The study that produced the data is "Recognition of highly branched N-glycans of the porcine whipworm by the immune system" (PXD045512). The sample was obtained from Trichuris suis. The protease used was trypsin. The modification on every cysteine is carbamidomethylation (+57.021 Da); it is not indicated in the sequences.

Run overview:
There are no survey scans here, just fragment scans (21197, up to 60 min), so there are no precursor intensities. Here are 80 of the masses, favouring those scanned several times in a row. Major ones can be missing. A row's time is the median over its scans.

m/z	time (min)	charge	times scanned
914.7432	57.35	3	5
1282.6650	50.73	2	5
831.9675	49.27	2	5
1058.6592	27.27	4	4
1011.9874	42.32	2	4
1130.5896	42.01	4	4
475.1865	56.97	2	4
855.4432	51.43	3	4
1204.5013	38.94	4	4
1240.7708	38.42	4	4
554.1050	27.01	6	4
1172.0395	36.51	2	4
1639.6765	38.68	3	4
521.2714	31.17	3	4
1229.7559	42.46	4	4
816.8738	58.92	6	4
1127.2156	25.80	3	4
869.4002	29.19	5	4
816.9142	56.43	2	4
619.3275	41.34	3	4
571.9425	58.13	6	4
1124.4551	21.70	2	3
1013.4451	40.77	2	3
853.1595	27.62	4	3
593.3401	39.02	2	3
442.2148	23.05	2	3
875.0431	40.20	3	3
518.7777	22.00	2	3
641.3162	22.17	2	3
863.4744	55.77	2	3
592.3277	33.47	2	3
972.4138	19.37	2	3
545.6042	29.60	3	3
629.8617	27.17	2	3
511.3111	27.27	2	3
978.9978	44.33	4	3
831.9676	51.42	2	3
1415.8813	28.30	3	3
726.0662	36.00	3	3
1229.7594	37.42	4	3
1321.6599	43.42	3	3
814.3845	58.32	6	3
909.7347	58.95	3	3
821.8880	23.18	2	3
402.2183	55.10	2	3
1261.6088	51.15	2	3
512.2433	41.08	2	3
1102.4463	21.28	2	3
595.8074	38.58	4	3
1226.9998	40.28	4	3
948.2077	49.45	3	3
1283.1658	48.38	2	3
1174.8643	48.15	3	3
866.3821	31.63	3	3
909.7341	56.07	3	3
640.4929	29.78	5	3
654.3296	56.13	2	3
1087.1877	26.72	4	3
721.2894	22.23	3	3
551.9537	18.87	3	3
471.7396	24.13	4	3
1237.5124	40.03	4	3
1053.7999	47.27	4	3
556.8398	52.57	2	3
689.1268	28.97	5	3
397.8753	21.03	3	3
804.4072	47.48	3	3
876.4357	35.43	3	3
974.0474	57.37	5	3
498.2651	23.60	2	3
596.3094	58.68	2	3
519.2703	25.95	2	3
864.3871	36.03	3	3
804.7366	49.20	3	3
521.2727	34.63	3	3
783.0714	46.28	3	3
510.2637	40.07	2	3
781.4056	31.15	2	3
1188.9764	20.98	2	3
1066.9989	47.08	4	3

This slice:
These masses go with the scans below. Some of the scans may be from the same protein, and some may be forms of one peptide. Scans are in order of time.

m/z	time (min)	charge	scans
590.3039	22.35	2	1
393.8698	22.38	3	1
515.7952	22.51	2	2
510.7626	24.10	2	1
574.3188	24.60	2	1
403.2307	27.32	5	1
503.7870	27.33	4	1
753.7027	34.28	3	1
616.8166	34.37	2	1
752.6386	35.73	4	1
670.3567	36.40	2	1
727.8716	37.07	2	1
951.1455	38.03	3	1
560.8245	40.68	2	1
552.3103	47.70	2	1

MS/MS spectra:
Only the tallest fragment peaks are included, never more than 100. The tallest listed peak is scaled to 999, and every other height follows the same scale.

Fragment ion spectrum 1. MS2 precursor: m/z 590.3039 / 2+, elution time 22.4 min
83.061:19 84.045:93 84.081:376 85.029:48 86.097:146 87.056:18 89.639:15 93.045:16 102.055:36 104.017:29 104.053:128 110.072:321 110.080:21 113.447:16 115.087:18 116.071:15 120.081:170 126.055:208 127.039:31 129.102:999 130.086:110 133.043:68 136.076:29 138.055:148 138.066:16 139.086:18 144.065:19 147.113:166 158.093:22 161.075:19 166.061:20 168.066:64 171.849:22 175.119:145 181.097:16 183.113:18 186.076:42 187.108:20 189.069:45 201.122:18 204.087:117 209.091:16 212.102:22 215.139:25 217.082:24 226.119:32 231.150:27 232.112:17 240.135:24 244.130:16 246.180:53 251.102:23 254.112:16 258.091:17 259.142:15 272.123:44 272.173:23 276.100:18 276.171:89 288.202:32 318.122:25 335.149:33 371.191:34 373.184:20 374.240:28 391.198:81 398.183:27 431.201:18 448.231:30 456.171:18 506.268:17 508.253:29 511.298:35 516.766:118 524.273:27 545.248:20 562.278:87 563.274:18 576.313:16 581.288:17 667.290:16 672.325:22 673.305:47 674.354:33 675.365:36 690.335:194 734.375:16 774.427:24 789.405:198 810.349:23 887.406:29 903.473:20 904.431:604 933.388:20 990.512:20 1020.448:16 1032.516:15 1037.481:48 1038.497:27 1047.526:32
Plausible peptides:
1) FKDVQNLCR	0.90
Protein: Mannose-6-phosphate isomerase (M513_07496, A0A085NE59)
Peaks accounted for:
  175.119 y1
  335.149 y2
  448.231 y3
  562.278 y4
  690.335 y5
  789.405 y6
  904.431 y7
  1032.516 y8
  516.766 y8++
  276.171 b2
  391.198 b3
  158.093 y1-NH3
  318.122 y2-NH3
  545.248 y4-NH3
  673.305 y5-NH3
  887.406 y7-NH3
  508.253 y8-NH3++
  259.142 b2-NH3
  373.184 b3-H2O
  84.045 Q-NH3 immonium
  84.081 K-NH3 immonium
  86.097 L/I immonium
  87.056 N immonium
  120.081 F immonium
  133.043 C(cam) immonium

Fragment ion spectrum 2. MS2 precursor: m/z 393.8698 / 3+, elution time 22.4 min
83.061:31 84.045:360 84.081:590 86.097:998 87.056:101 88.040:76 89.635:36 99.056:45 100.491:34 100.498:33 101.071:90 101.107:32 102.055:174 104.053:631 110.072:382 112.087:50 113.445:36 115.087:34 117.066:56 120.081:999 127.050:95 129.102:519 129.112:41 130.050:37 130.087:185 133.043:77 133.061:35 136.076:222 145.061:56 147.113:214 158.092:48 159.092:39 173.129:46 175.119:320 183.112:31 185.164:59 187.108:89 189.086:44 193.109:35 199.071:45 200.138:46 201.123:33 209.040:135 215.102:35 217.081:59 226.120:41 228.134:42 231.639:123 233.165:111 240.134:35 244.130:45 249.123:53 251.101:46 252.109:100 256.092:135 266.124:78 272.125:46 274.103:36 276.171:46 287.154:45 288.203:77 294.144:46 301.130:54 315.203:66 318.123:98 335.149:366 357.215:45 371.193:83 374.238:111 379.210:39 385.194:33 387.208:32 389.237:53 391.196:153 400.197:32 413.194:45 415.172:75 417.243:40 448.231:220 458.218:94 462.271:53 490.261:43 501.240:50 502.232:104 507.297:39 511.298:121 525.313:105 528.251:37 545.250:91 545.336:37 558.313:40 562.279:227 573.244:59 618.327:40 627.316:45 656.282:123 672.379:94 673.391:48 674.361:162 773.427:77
Same neutral mass as scan 1, at another charge and at about the same time. Recurring here: scan 1's b2, b3, y1, y2, y3 and y4.
Plausible peptides:
1) FKDVQNLCR	0.99
Protein: Mannose-6-phosphate isomerase (M513_07496, A0A085NE59)
Peaks accounted for:
  175.119 y1
  335.149 y2
  448.231 y3
  562.279 y4
  276.171 b2
  391.196 b3
  490.261 b4
  618.327 b5
  158.092 y1-NH3
  318.123 y2-NH3
  545.250 y4-NH3
  462.271 a4
  84.045 Q-NH3 immonium
  84.081 K-NH3 immonium
  86.097 L/I immonium
  87.056 N immonium
  88.040 D immonium
  101.071 Q immonium
  101.107 K immonium
  112.087 R-NH3 immonium
  120.081 F immonium
  129.112 R immonium
  133.043 C(cam) immonium
Probably mixed in: MGSEVYHNLK/3 at m/z 393.19, with y1 147.113, y3 374.238, y4 511.298, y5 674.361, y6 773.427

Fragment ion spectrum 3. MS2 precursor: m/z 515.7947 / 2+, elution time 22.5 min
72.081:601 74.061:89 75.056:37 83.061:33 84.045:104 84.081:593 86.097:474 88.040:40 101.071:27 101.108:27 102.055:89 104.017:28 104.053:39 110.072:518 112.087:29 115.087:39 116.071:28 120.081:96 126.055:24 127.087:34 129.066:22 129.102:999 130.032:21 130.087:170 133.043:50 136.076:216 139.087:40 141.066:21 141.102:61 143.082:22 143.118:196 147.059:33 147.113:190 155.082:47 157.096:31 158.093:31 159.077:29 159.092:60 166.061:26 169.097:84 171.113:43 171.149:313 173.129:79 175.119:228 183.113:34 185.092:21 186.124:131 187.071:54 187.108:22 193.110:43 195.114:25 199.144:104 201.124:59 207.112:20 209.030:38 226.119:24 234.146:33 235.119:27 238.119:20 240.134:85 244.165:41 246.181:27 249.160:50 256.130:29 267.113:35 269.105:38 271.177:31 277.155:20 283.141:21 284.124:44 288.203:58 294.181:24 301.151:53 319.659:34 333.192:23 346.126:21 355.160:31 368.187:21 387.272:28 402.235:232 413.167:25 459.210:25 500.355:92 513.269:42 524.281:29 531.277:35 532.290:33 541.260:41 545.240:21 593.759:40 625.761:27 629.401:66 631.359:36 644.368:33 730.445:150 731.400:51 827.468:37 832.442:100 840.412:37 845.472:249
Plausible peptides:
1) GKDTELVIR	0.90
Protein: MD-2-related lipid-recognition domain-containing protein (M513_09679, A0A085LWR6)
Peaks accounted for:
  175.119 y1
  288.203 y2
  387.272 y3
  500.355 y4
  629.401 y5
  730.445 y6
  845.472 y7
  186.124 b2
  301.151 b3
  158.093 y1-NH3
  271.177 y2-NH3
  827.468 y7-H2O
  169.097 b2-NH3
  283.141 b3-H2O
  284.124 b3-NH3
  346.126 int(DTE)
  459.210 int(DTEL)
  72.081 V immonium
  74.061 T immonium
  84.045 E-H2O immonium
  84.081 K-NH3 immonium
  86.097 L/I immonium
  88.040 D immonium
  101.108 K immonium
  102.055 E immonium
  112.087 R-NH3 immonium

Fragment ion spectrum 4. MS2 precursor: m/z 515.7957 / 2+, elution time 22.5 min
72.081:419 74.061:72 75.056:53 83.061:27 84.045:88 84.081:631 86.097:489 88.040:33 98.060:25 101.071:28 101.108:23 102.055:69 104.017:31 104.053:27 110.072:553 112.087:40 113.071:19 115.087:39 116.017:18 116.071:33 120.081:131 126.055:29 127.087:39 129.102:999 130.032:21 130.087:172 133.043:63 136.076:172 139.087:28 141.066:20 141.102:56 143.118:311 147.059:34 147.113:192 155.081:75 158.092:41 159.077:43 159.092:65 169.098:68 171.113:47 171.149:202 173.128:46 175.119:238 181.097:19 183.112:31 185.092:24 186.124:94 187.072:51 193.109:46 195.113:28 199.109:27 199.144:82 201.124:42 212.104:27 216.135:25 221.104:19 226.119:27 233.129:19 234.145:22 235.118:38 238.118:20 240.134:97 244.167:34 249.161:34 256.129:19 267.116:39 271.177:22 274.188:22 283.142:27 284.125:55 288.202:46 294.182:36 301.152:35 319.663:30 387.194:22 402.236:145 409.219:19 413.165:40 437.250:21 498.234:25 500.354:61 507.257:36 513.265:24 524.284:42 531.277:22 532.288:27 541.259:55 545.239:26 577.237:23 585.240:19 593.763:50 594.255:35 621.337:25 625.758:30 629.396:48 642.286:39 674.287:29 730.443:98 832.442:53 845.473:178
The same precursor as scan 3 and at about the same time. Recurring here: that scan's b2, b3, y1, y2, y4, y5, y6 and y7.
Plausible peptides:
1) GKDTELVIR	0.85
Protein: MD-2-related lipid-recognition domain-containing protein (M513_09679, A0A085LWR6)
Peaks accounted for:
  175.119 y1
  288.202 y2
  500.354 y4
  629.396 y5
  730.443 y6
  845.473 y7
  186.124 b2
  301.152 b3
  158.092 y1-NH3
  271.177 y2-NH3
  169.098 b2-NH3
  283.142 b3-H2O
  284.125 b3-NH3
  72.081 V immonium
  74.061 T immonium
  84.045 E-H2O immonium
  84.081 K-NH3 immonium
  86.097 L/I immonium
  88.040 D immonium
  101.108 K immonium
  102.055 E immonium
  112.087 R-NH3 immonium

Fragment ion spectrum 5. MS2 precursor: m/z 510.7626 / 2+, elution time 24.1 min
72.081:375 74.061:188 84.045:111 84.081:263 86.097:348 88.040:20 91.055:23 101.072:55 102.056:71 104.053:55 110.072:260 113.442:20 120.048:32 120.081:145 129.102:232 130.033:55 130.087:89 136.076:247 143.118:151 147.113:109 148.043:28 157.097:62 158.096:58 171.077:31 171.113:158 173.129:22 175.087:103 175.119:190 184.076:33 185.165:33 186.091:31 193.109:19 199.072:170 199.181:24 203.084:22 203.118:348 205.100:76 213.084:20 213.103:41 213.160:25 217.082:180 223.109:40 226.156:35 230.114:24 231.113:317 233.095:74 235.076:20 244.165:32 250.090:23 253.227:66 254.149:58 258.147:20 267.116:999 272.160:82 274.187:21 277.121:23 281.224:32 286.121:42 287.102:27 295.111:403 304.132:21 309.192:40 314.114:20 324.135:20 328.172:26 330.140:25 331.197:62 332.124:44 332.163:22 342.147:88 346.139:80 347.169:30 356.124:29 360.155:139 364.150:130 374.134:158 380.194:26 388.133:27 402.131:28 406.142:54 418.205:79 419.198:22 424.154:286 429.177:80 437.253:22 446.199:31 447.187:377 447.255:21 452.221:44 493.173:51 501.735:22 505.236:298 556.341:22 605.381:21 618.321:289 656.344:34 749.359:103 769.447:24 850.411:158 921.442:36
Plausible peptides:
1) VATMLSAGDR	0.99
Protein: Mannose-6-phosphate isomerase (M513_07496, A0A085NE59)
Peaks accounted for:
  175.119 y1
  347.169 y3
  418.205 y4
  505.236 y5
  618.321 y6
  749.359 y7
  850.411 y8
  921.442 y9
  171.113 b2
  272.160 b3
  330.140 y3-NH3
  452.221 y9-H2O++
  254.149 b3-H2O
  656.344 b7-H2O
  143.118 a2
  244.165 a3
  286.121 int(ATM-H2O)
  304.132 int(ATM)
  332.163 int(MLS)
  72.081 V immonium
  74.061 T immonium
  86.097 L/I immonium
  88.040 D immonium
  104.053 M immonium

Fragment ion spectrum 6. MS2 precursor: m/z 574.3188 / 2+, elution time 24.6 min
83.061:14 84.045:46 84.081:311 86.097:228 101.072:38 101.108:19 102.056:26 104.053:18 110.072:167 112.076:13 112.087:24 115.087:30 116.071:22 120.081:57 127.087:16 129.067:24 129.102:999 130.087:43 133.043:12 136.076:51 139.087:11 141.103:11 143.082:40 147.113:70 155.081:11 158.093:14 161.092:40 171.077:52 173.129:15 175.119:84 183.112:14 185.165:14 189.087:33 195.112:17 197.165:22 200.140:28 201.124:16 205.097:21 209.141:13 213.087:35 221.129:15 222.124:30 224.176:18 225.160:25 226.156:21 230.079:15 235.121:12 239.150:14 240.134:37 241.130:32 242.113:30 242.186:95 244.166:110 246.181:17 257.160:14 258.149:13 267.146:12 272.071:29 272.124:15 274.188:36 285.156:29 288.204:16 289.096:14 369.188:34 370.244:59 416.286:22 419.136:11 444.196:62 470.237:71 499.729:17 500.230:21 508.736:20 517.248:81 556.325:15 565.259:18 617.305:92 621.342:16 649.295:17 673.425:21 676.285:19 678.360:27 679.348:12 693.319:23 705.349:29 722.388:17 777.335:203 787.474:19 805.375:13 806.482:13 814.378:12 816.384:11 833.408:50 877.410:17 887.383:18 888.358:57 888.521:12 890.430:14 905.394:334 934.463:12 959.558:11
Plausible peptides:
1) TSATNGSIGLVK	0.90
Protein: Mannose-6-phosphate isomerase (M513_07496, A0A085NE59)
Peaks accounted for:
  147.113 y1
  246.181 y2
  416.286 y4
  673.425 y7
  787.474 y8
  888.521 y9
  959.558 y10
  189.087 b2
  129.102 y1-H2O
  130.087 y1-NH3
  171.077 b2-H2O
  242.113 b3-H2O
  161.092 a2
  84.081 K-NH3 immonium
  86.097 L/I immonium
  101.108 K immonium

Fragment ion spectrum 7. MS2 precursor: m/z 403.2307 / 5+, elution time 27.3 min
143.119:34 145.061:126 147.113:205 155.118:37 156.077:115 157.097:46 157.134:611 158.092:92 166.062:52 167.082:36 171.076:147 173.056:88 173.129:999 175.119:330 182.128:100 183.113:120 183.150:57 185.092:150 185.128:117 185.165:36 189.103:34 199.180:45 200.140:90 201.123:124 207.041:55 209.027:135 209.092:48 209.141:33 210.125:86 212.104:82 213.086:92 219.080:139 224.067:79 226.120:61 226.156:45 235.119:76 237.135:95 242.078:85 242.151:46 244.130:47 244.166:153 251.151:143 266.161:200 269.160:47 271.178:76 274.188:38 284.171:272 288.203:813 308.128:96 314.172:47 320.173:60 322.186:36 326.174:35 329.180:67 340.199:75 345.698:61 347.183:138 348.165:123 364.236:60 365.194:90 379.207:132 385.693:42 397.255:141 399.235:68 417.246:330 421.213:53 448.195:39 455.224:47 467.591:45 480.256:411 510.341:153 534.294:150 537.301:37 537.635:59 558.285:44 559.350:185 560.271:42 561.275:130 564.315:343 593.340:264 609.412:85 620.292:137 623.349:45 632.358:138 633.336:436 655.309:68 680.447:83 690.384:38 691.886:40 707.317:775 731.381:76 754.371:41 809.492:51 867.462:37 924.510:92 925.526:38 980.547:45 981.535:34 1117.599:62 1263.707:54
Plausible peptides:
1) ALSIQVHPNKDEAVLLHK	0.99
Protein: Mannose-6-phosphate isomerase (M513_07496, A0A085NE59)
Peaks accounted for:
  147.113 y1
  284.171 y2
  397.255 y3
  510.341 y4
  609.412 y5
  680.447 y6
  809.492 y7
  924.510 y8
  1263.707 y11
  632.358 y11++
  467.591 y12+++
  185.128 b2
  266.161 y2-H2O
  623.349 y11-H2O++
  691.886 y12-H2O++
  157.134 a2
  244.166 a3

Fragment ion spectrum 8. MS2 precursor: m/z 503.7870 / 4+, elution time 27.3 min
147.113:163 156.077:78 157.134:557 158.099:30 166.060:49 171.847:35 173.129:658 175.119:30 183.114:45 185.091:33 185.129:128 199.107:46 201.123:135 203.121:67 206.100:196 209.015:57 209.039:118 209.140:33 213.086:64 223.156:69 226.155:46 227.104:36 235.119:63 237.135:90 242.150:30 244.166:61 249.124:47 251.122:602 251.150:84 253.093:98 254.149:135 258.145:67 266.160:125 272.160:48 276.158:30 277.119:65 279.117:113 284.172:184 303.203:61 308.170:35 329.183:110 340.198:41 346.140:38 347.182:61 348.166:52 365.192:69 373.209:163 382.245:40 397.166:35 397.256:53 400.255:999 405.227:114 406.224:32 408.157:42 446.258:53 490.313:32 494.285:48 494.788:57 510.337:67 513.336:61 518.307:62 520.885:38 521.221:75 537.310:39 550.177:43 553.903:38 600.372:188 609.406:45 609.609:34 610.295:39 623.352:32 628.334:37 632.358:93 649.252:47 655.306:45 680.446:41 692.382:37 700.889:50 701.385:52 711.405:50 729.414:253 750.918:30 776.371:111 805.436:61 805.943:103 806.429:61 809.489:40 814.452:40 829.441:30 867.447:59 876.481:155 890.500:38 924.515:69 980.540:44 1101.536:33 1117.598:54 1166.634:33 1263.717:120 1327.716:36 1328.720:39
The same neutral mass as scan 7, at another charge and at about the same time. Recurring here: scan 7's y3, y4, y5, y6, y7, y8, y11 and y11++.
Plausible peptides:
1) ALSIQVHPNKDEAVLLHK	0.99
Protein: Mannose-6-phosphate isomerase (M513_07496, A0A085NE59)
Peaks accounted for:
  147.113 y1
  284.172 y2
  397.256 y3
  510.337 y4
  609.406 y5
  680.446 y6
  809.489 y7
  924.515 y8
  1263.717 y11
  632.358 y11++
  700.889 y12++
  814.452 y14++
  185.129 b2
  272.160 b3
  266.160 y2-H2O
  623.352 y11-H2O++
  805.436 y14-H2O++
  805.943 y14-NH3++
  254.149 b3-H2O
  157.134 a2
  244.166 a3
  329.183 int(SIQ)
  340.198 int(PNK)
  365.192 int(QVH)
  655.306 int(PNKDEA)
  701.385 y12++ 13C

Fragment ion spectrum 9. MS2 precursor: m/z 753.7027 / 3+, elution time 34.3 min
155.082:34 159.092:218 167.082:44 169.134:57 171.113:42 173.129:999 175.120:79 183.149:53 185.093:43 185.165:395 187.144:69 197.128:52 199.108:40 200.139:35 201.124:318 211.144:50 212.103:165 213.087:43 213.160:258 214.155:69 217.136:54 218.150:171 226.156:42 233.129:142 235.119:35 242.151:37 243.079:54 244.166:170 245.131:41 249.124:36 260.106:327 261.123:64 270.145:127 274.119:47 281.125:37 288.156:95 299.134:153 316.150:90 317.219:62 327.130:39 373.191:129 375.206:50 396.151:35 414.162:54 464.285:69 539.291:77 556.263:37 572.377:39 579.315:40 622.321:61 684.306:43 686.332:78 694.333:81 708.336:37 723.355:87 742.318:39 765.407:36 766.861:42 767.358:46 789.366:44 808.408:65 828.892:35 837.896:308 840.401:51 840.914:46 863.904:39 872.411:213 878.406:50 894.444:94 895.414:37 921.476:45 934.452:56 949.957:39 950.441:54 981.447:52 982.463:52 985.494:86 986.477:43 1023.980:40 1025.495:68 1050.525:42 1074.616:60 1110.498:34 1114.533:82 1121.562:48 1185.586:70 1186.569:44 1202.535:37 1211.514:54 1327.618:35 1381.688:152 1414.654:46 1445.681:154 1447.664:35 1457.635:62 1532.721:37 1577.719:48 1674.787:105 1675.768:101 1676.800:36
Plausible peptides:
1) SISIDPNSPYAELWM[Oxidation]GTHPK	0.90
Protein: Mannose-6-phosphate isomerase (M513_07496, A0A085NE59)
Peaks accounted for:
  244.166 y2
  539.291 y5
  686.332 y6
  872.411 y7
  985.494 y8
  1114.533 y9
  1185.586 y10
  1445.681 y12
  723.355 y12++
  1532.721 y13
  766.861 y13++
  986.477 y17++
  201.124 b2
  288.156 b3
  226.156 y2-H2O
  233.129 y4-NH3++
  808.408 y7-CH4SO
  1381.688 y12-CH4SO
  863.904 y15-NH3++
  270.145 b3-H2O
  173.129 a2
  281.125 int(PNS-H2O)
  299.134 int(PNS)
  316.150 int(SID)
  327.130 int(DPN)
  414.162 int(DPNS)
  159.092 W immonium
  767.358 y13++ 13C

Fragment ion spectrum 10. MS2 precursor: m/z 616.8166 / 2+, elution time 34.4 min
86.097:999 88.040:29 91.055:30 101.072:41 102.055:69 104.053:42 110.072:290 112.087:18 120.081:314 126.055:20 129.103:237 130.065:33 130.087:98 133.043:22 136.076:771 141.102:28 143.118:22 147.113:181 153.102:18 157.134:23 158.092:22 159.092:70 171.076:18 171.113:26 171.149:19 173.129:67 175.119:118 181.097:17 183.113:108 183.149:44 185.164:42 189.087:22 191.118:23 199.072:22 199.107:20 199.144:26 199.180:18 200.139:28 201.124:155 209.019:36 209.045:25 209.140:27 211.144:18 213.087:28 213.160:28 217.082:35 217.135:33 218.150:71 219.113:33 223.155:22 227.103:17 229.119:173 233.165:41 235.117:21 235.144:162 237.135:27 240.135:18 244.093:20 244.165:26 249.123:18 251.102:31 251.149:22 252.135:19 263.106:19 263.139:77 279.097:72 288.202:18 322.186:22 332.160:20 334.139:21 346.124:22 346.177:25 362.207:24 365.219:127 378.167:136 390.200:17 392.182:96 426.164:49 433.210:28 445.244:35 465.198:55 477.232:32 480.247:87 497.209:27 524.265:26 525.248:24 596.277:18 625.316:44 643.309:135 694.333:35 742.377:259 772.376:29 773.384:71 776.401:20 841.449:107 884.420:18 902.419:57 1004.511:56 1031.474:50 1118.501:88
Plausible peptides:
1) LDYVVYDFAK	0.99
Protein: Oxidoreductase, short chain dehydrogenase/reductase family protein (M513_02753, A0A085MGF2)
Peaks accounted for:
  147.113 y1
  218.150 y2
  365.219 y3
  480.247 y4
  643.309 y5
  742.377 y6
  841.449 y7
  1004.511 y8
  229.119 b2
  392.182 b3
  129.103 y1-H2O
  130.087 y1-NH3
  200.139 y2-H2O
  201.124 a2
  171.149 int(VV-CO)
  191.118 int(FA-CO)
  199.144 int(VV)
  219.113 int(FA)
  235.144 int(YV-CO)
  251.102 int(DY-CO)
  263.106 int(DF)
  263.139 int(YV)
  279.097 int(DY)
  334.139 int(DFA)
  362.207 int(YVV)
  378.167 int(DYV)
  426.164 int(YDF)
  477.232 int(DYVV)
  86.097 L/I immonium
  88.040 D immonium
  120.081 F immonium
  136.076 Y immonium

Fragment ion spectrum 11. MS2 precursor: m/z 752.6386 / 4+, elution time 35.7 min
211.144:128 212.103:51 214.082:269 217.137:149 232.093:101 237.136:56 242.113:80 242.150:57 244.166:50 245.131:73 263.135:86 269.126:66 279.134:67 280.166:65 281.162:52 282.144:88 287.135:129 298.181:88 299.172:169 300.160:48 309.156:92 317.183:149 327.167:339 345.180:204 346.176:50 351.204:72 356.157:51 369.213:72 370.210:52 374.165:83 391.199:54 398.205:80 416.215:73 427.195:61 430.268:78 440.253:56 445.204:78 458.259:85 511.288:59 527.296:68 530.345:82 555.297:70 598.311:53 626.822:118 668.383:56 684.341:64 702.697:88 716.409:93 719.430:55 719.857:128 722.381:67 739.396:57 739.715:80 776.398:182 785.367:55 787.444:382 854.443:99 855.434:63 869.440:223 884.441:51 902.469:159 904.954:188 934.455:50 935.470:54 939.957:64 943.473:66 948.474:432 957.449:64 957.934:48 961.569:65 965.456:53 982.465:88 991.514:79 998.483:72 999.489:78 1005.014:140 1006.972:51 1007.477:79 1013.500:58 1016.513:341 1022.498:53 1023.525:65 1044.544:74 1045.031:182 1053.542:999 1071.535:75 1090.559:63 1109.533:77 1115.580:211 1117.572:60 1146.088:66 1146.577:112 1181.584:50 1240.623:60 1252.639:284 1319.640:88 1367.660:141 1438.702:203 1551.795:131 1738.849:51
Plausible peptides:
1) GSSLIASTGQPLSAWLADHVNDAGENLKR	0.99
Protein: Mannose-6-phosphate isomerase (M513_07496, A0A085NE59)
Peaks accounted for:
  530.345 y4
  716.409 y6
  787.444 y7
  1016.513 y9
  1115.580 y10
  1252.639 y11
  626.822 y11++
  1367.660 y12
  684.341 y12++
  1438.702 y13
  719.857 y13++
  1551.795 y14
  776.398 y14++
  869.440 y15++
  904.954 y16++
  948.474 y17++
  1005.014 y18++
  702.697 y19+++
  1117.572 y20++
  1146.088 y21++
  232.093 b3
  345.180 b4
  458.259 b5
  902.469 b10
  1053.542 b21++
  1146.577 b23++
  999.489 y9-NH3
  939.957 y17-NH3++
  214.082 b3-H2O
  327.167 b4-H2O
  440.253 b5-H2O
  511.288 b6-H2O
  598.311 b7-H2O
  884.441 b10-H2O
  1738.849 b18-NH3
  1044.544 b21-H2O++
  1045.031 b21-NH3++
  317.183 a4
  430.268 a5
  211.144 int(PL)
  237.136 int(HV)
  269.126 int(TGQ-H2O)
  287.135 int(TGQ)
  369.213 int(PLSA)
  374.165 int(STGQ)
  555.297 int(PLSAW)

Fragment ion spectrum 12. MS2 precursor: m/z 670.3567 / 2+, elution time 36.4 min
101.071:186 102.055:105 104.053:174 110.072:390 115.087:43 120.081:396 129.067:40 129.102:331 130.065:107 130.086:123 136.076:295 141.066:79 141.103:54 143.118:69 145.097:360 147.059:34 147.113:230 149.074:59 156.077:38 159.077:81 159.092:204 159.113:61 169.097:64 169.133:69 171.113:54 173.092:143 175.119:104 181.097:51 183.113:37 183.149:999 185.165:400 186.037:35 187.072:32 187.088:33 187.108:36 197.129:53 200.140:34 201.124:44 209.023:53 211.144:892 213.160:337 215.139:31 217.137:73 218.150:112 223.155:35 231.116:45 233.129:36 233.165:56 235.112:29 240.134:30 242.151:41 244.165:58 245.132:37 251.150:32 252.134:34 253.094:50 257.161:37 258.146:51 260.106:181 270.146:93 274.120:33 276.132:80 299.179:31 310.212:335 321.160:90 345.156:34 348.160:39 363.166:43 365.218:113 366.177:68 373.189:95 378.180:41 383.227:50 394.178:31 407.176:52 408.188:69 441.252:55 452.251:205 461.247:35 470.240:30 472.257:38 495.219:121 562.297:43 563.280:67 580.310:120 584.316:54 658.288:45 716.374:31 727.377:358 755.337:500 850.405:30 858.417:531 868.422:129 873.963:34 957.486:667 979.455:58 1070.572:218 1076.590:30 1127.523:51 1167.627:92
Plausible peptides:
1) TAPLVMFQSFAK	0.99
Protein: Mannose-6-phosphate isomerase (M513_07496, A0A085NE59)
Peaks accounted for:
  147.113 y1
  218.150 y2
  365.218 y3
  452.251 y4
  580.310 y5
  727.377 y6
  858.417 y7
  957.486 y8
  1070.572 y9
  1167.627 y10
  584.316 y10++
  173.092 b2
  270.146 b3
  383.227 b4
  129.102 y1-H2O
  130.086 y1-NH3
  200.140 y2-H2O
  201.124 y2-NH3
  562.297 y5-H2O
  563.280 y5-NH3
  470.240 y8-H2O++
  252.134 b3-H2O
  145.097 a2
  242.151 a3
  310.212 int(PLV)
  345.156 int(FQS-H2O)
  363.166 int(FQS)
  407.176 int(MFQ)
  441.252 int(PLVM)
  101.071 Q immonium
  104.053 M immonium
  120.081 F immonium

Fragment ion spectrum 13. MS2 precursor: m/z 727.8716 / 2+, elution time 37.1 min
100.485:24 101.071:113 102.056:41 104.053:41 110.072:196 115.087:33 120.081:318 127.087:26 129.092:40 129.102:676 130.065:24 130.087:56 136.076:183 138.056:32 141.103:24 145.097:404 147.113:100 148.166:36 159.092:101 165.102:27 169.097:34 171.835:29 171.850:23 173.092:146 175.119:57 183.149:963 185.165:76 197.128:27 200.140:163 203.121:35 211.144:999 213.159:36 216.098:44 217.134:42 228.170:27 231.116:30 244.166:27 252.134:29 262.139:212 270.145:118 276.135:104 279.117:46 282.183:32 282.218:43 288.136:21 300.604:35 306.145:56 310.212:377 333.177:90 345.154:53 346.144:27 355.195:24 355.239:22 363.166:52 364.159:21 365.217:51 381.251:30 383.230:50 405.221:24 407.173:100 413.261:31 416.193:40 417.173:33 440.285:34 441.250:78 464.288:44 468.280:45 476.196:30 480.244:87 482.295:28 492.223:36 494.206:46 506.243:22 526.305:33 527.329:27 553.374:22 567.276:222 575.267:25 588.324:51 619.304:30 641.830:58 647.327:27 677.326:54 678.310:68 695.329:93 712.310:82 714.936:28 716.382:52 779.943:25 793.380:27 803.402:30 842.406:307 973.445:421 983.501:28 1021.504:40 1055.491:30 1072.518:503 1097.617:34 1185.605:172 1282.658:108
Against scan 12, this peptide measures about 115.03 Da heavier. Recurring here: that scan's b2, b3 and b4. Shifted by that mass: that scan's y1 to 262.139 (y2 here), y2 to 333.177 (y3 here), y3 to 480.244 (y4 here), y4 to 567.276 (y5 here), y5 to 695.329 (y6 here).
Plausible peptides:
1) TAPLVMFQSFAKD	0.99
Protein: Mannose-6-phosphate isomerase (M513_07496, A0A085NE59)
Peaks accounted for:
  262.139 y2
  333.177 y3
  480.244 y4
  567.276 y5
  695.329 y6
  842.406 y7
  973.445 y8
  1072.518 y9
  1185.605 y10
  1282.658 y11
  641.830 y11++
  173.092 b2
  270.145 b3
  383.230 b4
  482.295 b5
  677.326 y6-H2O
  678.310 y6-NH3
  1055.491 y9-NH3
  252.134 b3-H2O
  365.217 b4-H2O
  464.288 b5-H2O
  145.097 a2
  282.183 int(APL)
  288.136 int(SFA-H2O)
  306.145 int(SFA)
  310.212 int(PLV)
  345.154 int(FQS-H2O)
  363.166 int(FQS)
  381.251 int(APLV)
  407.173 int(MFQ)
  441.250 int(PLVM)
  494.206 int(MFQS)
  506.243 int(VMFQ)
  588.324 int(PLVMF)
  716.382 int(PLVMFQ)
  101.071 Q immonium
  104.053 M immonium
  120.081 F immonium

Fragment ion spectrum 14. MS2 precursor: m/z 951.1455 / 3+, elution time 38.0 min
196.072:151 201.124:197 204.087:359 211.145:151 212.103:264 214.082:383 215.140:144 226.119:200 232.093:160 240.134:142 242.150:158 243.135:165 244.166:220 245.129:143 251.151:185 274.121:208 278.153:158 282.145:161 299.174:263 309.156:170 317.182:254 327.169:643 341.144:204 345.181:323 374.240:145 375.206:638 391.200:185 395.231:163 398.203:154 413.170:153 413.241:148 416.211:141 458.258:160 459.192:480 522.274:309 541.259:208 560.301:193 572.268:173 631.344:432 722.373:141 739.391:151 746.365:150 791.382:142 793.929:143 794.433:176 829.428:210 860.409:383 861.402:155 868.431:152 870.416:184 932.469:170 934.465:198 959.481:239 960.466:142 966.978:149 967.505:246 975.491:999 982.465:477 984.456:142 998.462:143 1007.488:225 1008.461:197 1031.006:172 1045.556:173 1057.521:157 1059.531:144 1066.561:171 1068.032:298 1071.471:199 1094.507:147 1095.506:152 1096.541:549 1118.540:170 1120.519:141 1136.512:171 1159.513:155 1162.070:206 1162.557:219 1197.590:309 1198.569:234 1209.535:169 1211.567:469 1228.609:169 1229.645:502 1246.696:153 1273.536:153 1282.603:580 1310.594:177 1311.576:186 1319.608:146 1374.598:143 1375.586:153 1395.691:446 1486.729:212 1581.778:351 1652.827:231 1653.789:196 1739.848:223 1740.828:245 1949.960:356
Relative to scan 11, the neutral mass is about 156.11 Da lighter. Shared peaks include scan 11's b3, b4 and b5. Shifted by that mass: scan 11's y4 to 374.240 (y3 here), y6 to 560.301 (y5 here), y7 to 631.344 (y6 here), y9 to 860.409 (y8 here), y10 to 959.481 (y9 here).
Plausible peptides:
1) GSSLIASTGQPLSAWLADHVNDAGENLK	0.99
Protein: Mannose-6-phosphate isomerase (M513_07496, A0A085NE59)
Peaks accounted for:
  374.240 y3
  560.301 y5
  631.344 y6
  746.365 y7
  860.409 y8
  959.481 y9
  1096.541 y10
  1211.567 y11
  1282.603 y12
  1395.691 y13
  1581.778 y14
  791.382 y14++
  1652.827 y15
  1739.848 y16
  870.416 y16++
  1949.960 y18
  975.491 y18++
  1068.032 y20++
  1118.540 y21++
  1162.070 y22++
  1197.590 y23++
  232.093 b3
  345.181 b4
  458.258 b5
  243.135 y4-H2O++
  861.402 y16-H2O++
  966.978 y18-NH3++
  1031.006 y19-NH3++
  1059.531 y20-NH3++
  214.082 b3-H2O
  327.169 b4-H2O
  982.465 b11-NH3
  317.182 a4
  201.124 int(SL)
  211.145 int(PL)
  226.119 int(QP)

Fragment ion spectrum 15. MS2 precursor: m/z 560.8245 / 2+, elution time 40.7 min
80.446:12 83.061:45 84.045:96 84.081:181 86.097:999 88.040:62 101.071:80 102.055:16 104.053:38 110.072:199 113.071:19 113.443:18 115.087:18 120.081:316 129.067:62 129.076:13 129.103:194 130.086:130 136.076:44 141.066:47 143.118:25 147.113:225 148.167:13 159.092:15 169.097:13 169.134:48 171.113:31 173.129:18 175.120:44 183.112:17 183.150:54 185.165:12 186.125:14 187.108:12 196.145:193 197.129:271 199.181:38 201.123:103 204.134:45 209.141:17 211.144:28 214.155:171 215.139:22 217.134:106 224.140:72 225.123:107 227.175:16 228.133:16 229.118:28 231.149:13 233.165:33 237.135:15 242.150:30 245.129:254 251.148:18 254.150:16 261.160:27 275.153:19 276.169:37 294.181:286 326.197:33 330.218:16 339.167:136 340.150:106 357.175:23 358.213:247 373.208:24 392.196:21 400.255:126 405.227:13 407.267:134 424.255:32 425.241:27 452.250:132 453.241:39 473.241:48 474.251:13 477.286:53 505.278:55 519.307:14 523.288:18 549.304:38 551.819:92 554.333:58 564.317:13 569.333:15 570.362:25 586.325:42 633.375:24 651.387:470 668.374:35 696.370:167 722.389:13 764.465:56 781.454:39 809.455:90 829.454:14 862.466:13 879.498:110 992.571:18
Plausible peptides:
1) QLDLPFLFK	0.99
Protein: Mannose-6-phosphate isomerase (M513_07496, A0A085NE59)
Peaks accounted for:
  147.113 y1
  294.181 y2
  407.267 y3
  554.333 y4
  651.387 y5
  326.197 y5++
  764.465 y6
  879.498 y7
  992.571 y8
  242.150 b2
  357.175 b3
  129.103 y1-H2O
  130.086 y1-NH3
  276.169 y2-H2O
  862.466 y7-NH3
  224.140 b2-H2O
  225.123 b2-NH3
  339.167 b3-H2O
  340.150 b3-NH3
  452.250 b4-H2O
  549.304 b5-H2O
  696.370 b6-H2O
  809.455 b7-H2O
  101.071 a1
  214.155 a2
  551.819 precursor-H2O++
  183.150 int(LP-CO)
  201.123 int(LD-CO)
  211.144 int(LP)
  217.134 int(PF-CO)
  229.118 int(LD)
  233.165 int(FL-CO)
  245.129 int(PF)
  261.160 int(FL)
  358.213 int(LPF)
  473.241 int(DLPF)
  505.278 int(PFLF)
  84.045 Q-NH3 immonium
  84.081 K-NH3 immonium
  86.097 L/I immonium
  88.040 D immonium
  120.081 F immonium

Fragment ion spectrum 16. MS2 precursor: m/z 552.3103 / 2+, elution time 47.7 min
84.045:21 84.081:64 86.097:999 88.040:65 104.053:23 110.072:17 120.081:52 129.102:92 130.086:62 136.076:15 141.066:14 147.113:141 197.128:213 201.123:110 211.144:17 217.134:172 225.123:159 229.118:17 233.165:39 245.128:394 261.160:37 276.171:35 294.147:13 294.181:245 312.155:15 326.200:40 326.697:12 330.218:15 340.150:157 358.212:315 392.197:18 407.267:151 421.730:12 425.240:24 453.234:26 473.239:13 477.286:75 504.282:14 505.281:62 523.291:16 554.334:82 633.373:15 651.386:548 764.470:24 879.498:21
Compared with scan 15, this peptide measures about 17.03 Da lighter. Shared peaks include scan 15's y1, y2, y3, y4, y5, y5++, y6 and y7. Moved by the same mass: that scan's b2 to 225.123, b3 to 340.150.
Plausible peptides:
1) [Gln->pyro-Glu]-QLDLPFLFK	0.99
Protein: Mannose-6-phosphate isomerase (M513_07496, A0A085NE59)
Peaks accounted for:
  147.113 y1
  294.181 y2
  407.267 y3
  554.334 y4
  651.386 y5
  326.200 y5++
  764.470 y6
  879.498 y7
  225.123 b2
  340.150 b3
  453.234 b4
  129.102 y1-H2O
  130.086 y1-NH3
  276.171 y2-H2O
  84.045 a1
  197.128 a2
  312.155 a3
  425.240 a4
  201.123 int(LD-CO)
  211.144 int(LP)
  217.134 int(PF-CO)
  229.118 int(LD)
  233.165 int(FL-CO)
  245.128 int(PF)
  261.160 int(FL)
  358.212 int(LPF)
  473.239 int(DLPF)
  505.281 int(PFLF)
  84.081 K-NH3 immonium
  86.097 L/I immonium
  88.040 D immonium
  120.081 F immonium

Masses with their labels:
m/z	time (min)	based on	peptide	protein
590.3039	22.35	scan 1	FKDVQNLCR	Mannose-6-phosphate isomerase (A0A085NE59)
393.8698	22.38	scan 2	FKDVQNLCR	Mannose-6-phosphate isomerase (A0A085NE59)
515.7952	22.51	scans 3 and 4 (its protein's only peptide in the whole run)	GKDTELVIR	MD-2-related lipid-recognition domain-containing protein (A0A085LWR6) (rests on one peptide)
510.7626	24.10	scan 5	VATMLSAGDR	Mannose-6-phosphate isomerase (A0A085NE59)
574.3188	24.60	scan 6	TSATNGSIGLVK	Mannose-6-phosphate isomerase (A0A085NE59)
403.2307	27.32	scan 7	ALSIQVHPNKDEAVLLHK	Mannose-6-phosphate isomerase (A0A085NE59)
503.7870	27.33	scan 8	ALSIQVHPNKDEAVLLHK	Mannose-6-phosphate isomerase (A0A085NE59)
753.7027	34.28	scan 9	SISIDPNSPYAELWM[Oxidation]GTHPK	Mannose-6-phosphate isomerase (A0A085NE59)
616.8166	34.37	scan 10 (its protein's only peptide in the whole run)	LDYVVYDFAK	Oxidoreductase, short chain dehydrogenase/reductase family protein (A0A085MGF2) (rests on one peptide)
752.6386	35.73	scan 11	GSSLIASTGQPLSAWLADHVNDAGENLKR	Mannose-6-phosphate isomerase (A0A085NE59)
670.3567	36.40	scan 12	TAPLVMFQSFAK	Mannose-6-phosphate isomerase (A0A085NE59)
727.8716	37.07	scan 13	TAPLVMFQSFAKD	Mannose-6-phosphate isomerase (A0A085NE59)
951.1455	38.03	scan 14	GSSLIASTGQPLSAWLADHVNDAGENLK	Mannose-6-phosphate isomerase (A0A085NE59)
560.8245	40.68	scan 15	QLDLPFLFK	Mannose-6-phosphate isomerase (A0A085NE59)
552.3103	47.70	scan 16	[Gln->pyro-Glu]-QLDLPFLFK	Mannose-6-phosphate isomerase (A0A085NE59)

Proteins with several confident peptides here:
- Scans 1, 2, 5, 6, 7, 8, 9, 11, 12, 13, 14, 15 and 16: 10 peptides of Mannose-6-phosphate isomerase (M513_07496, A0A085NE59). These scans cover residues 22-80, 88-96, 103-120, 219-230, 298-306 and 401-413 of its 413 residues.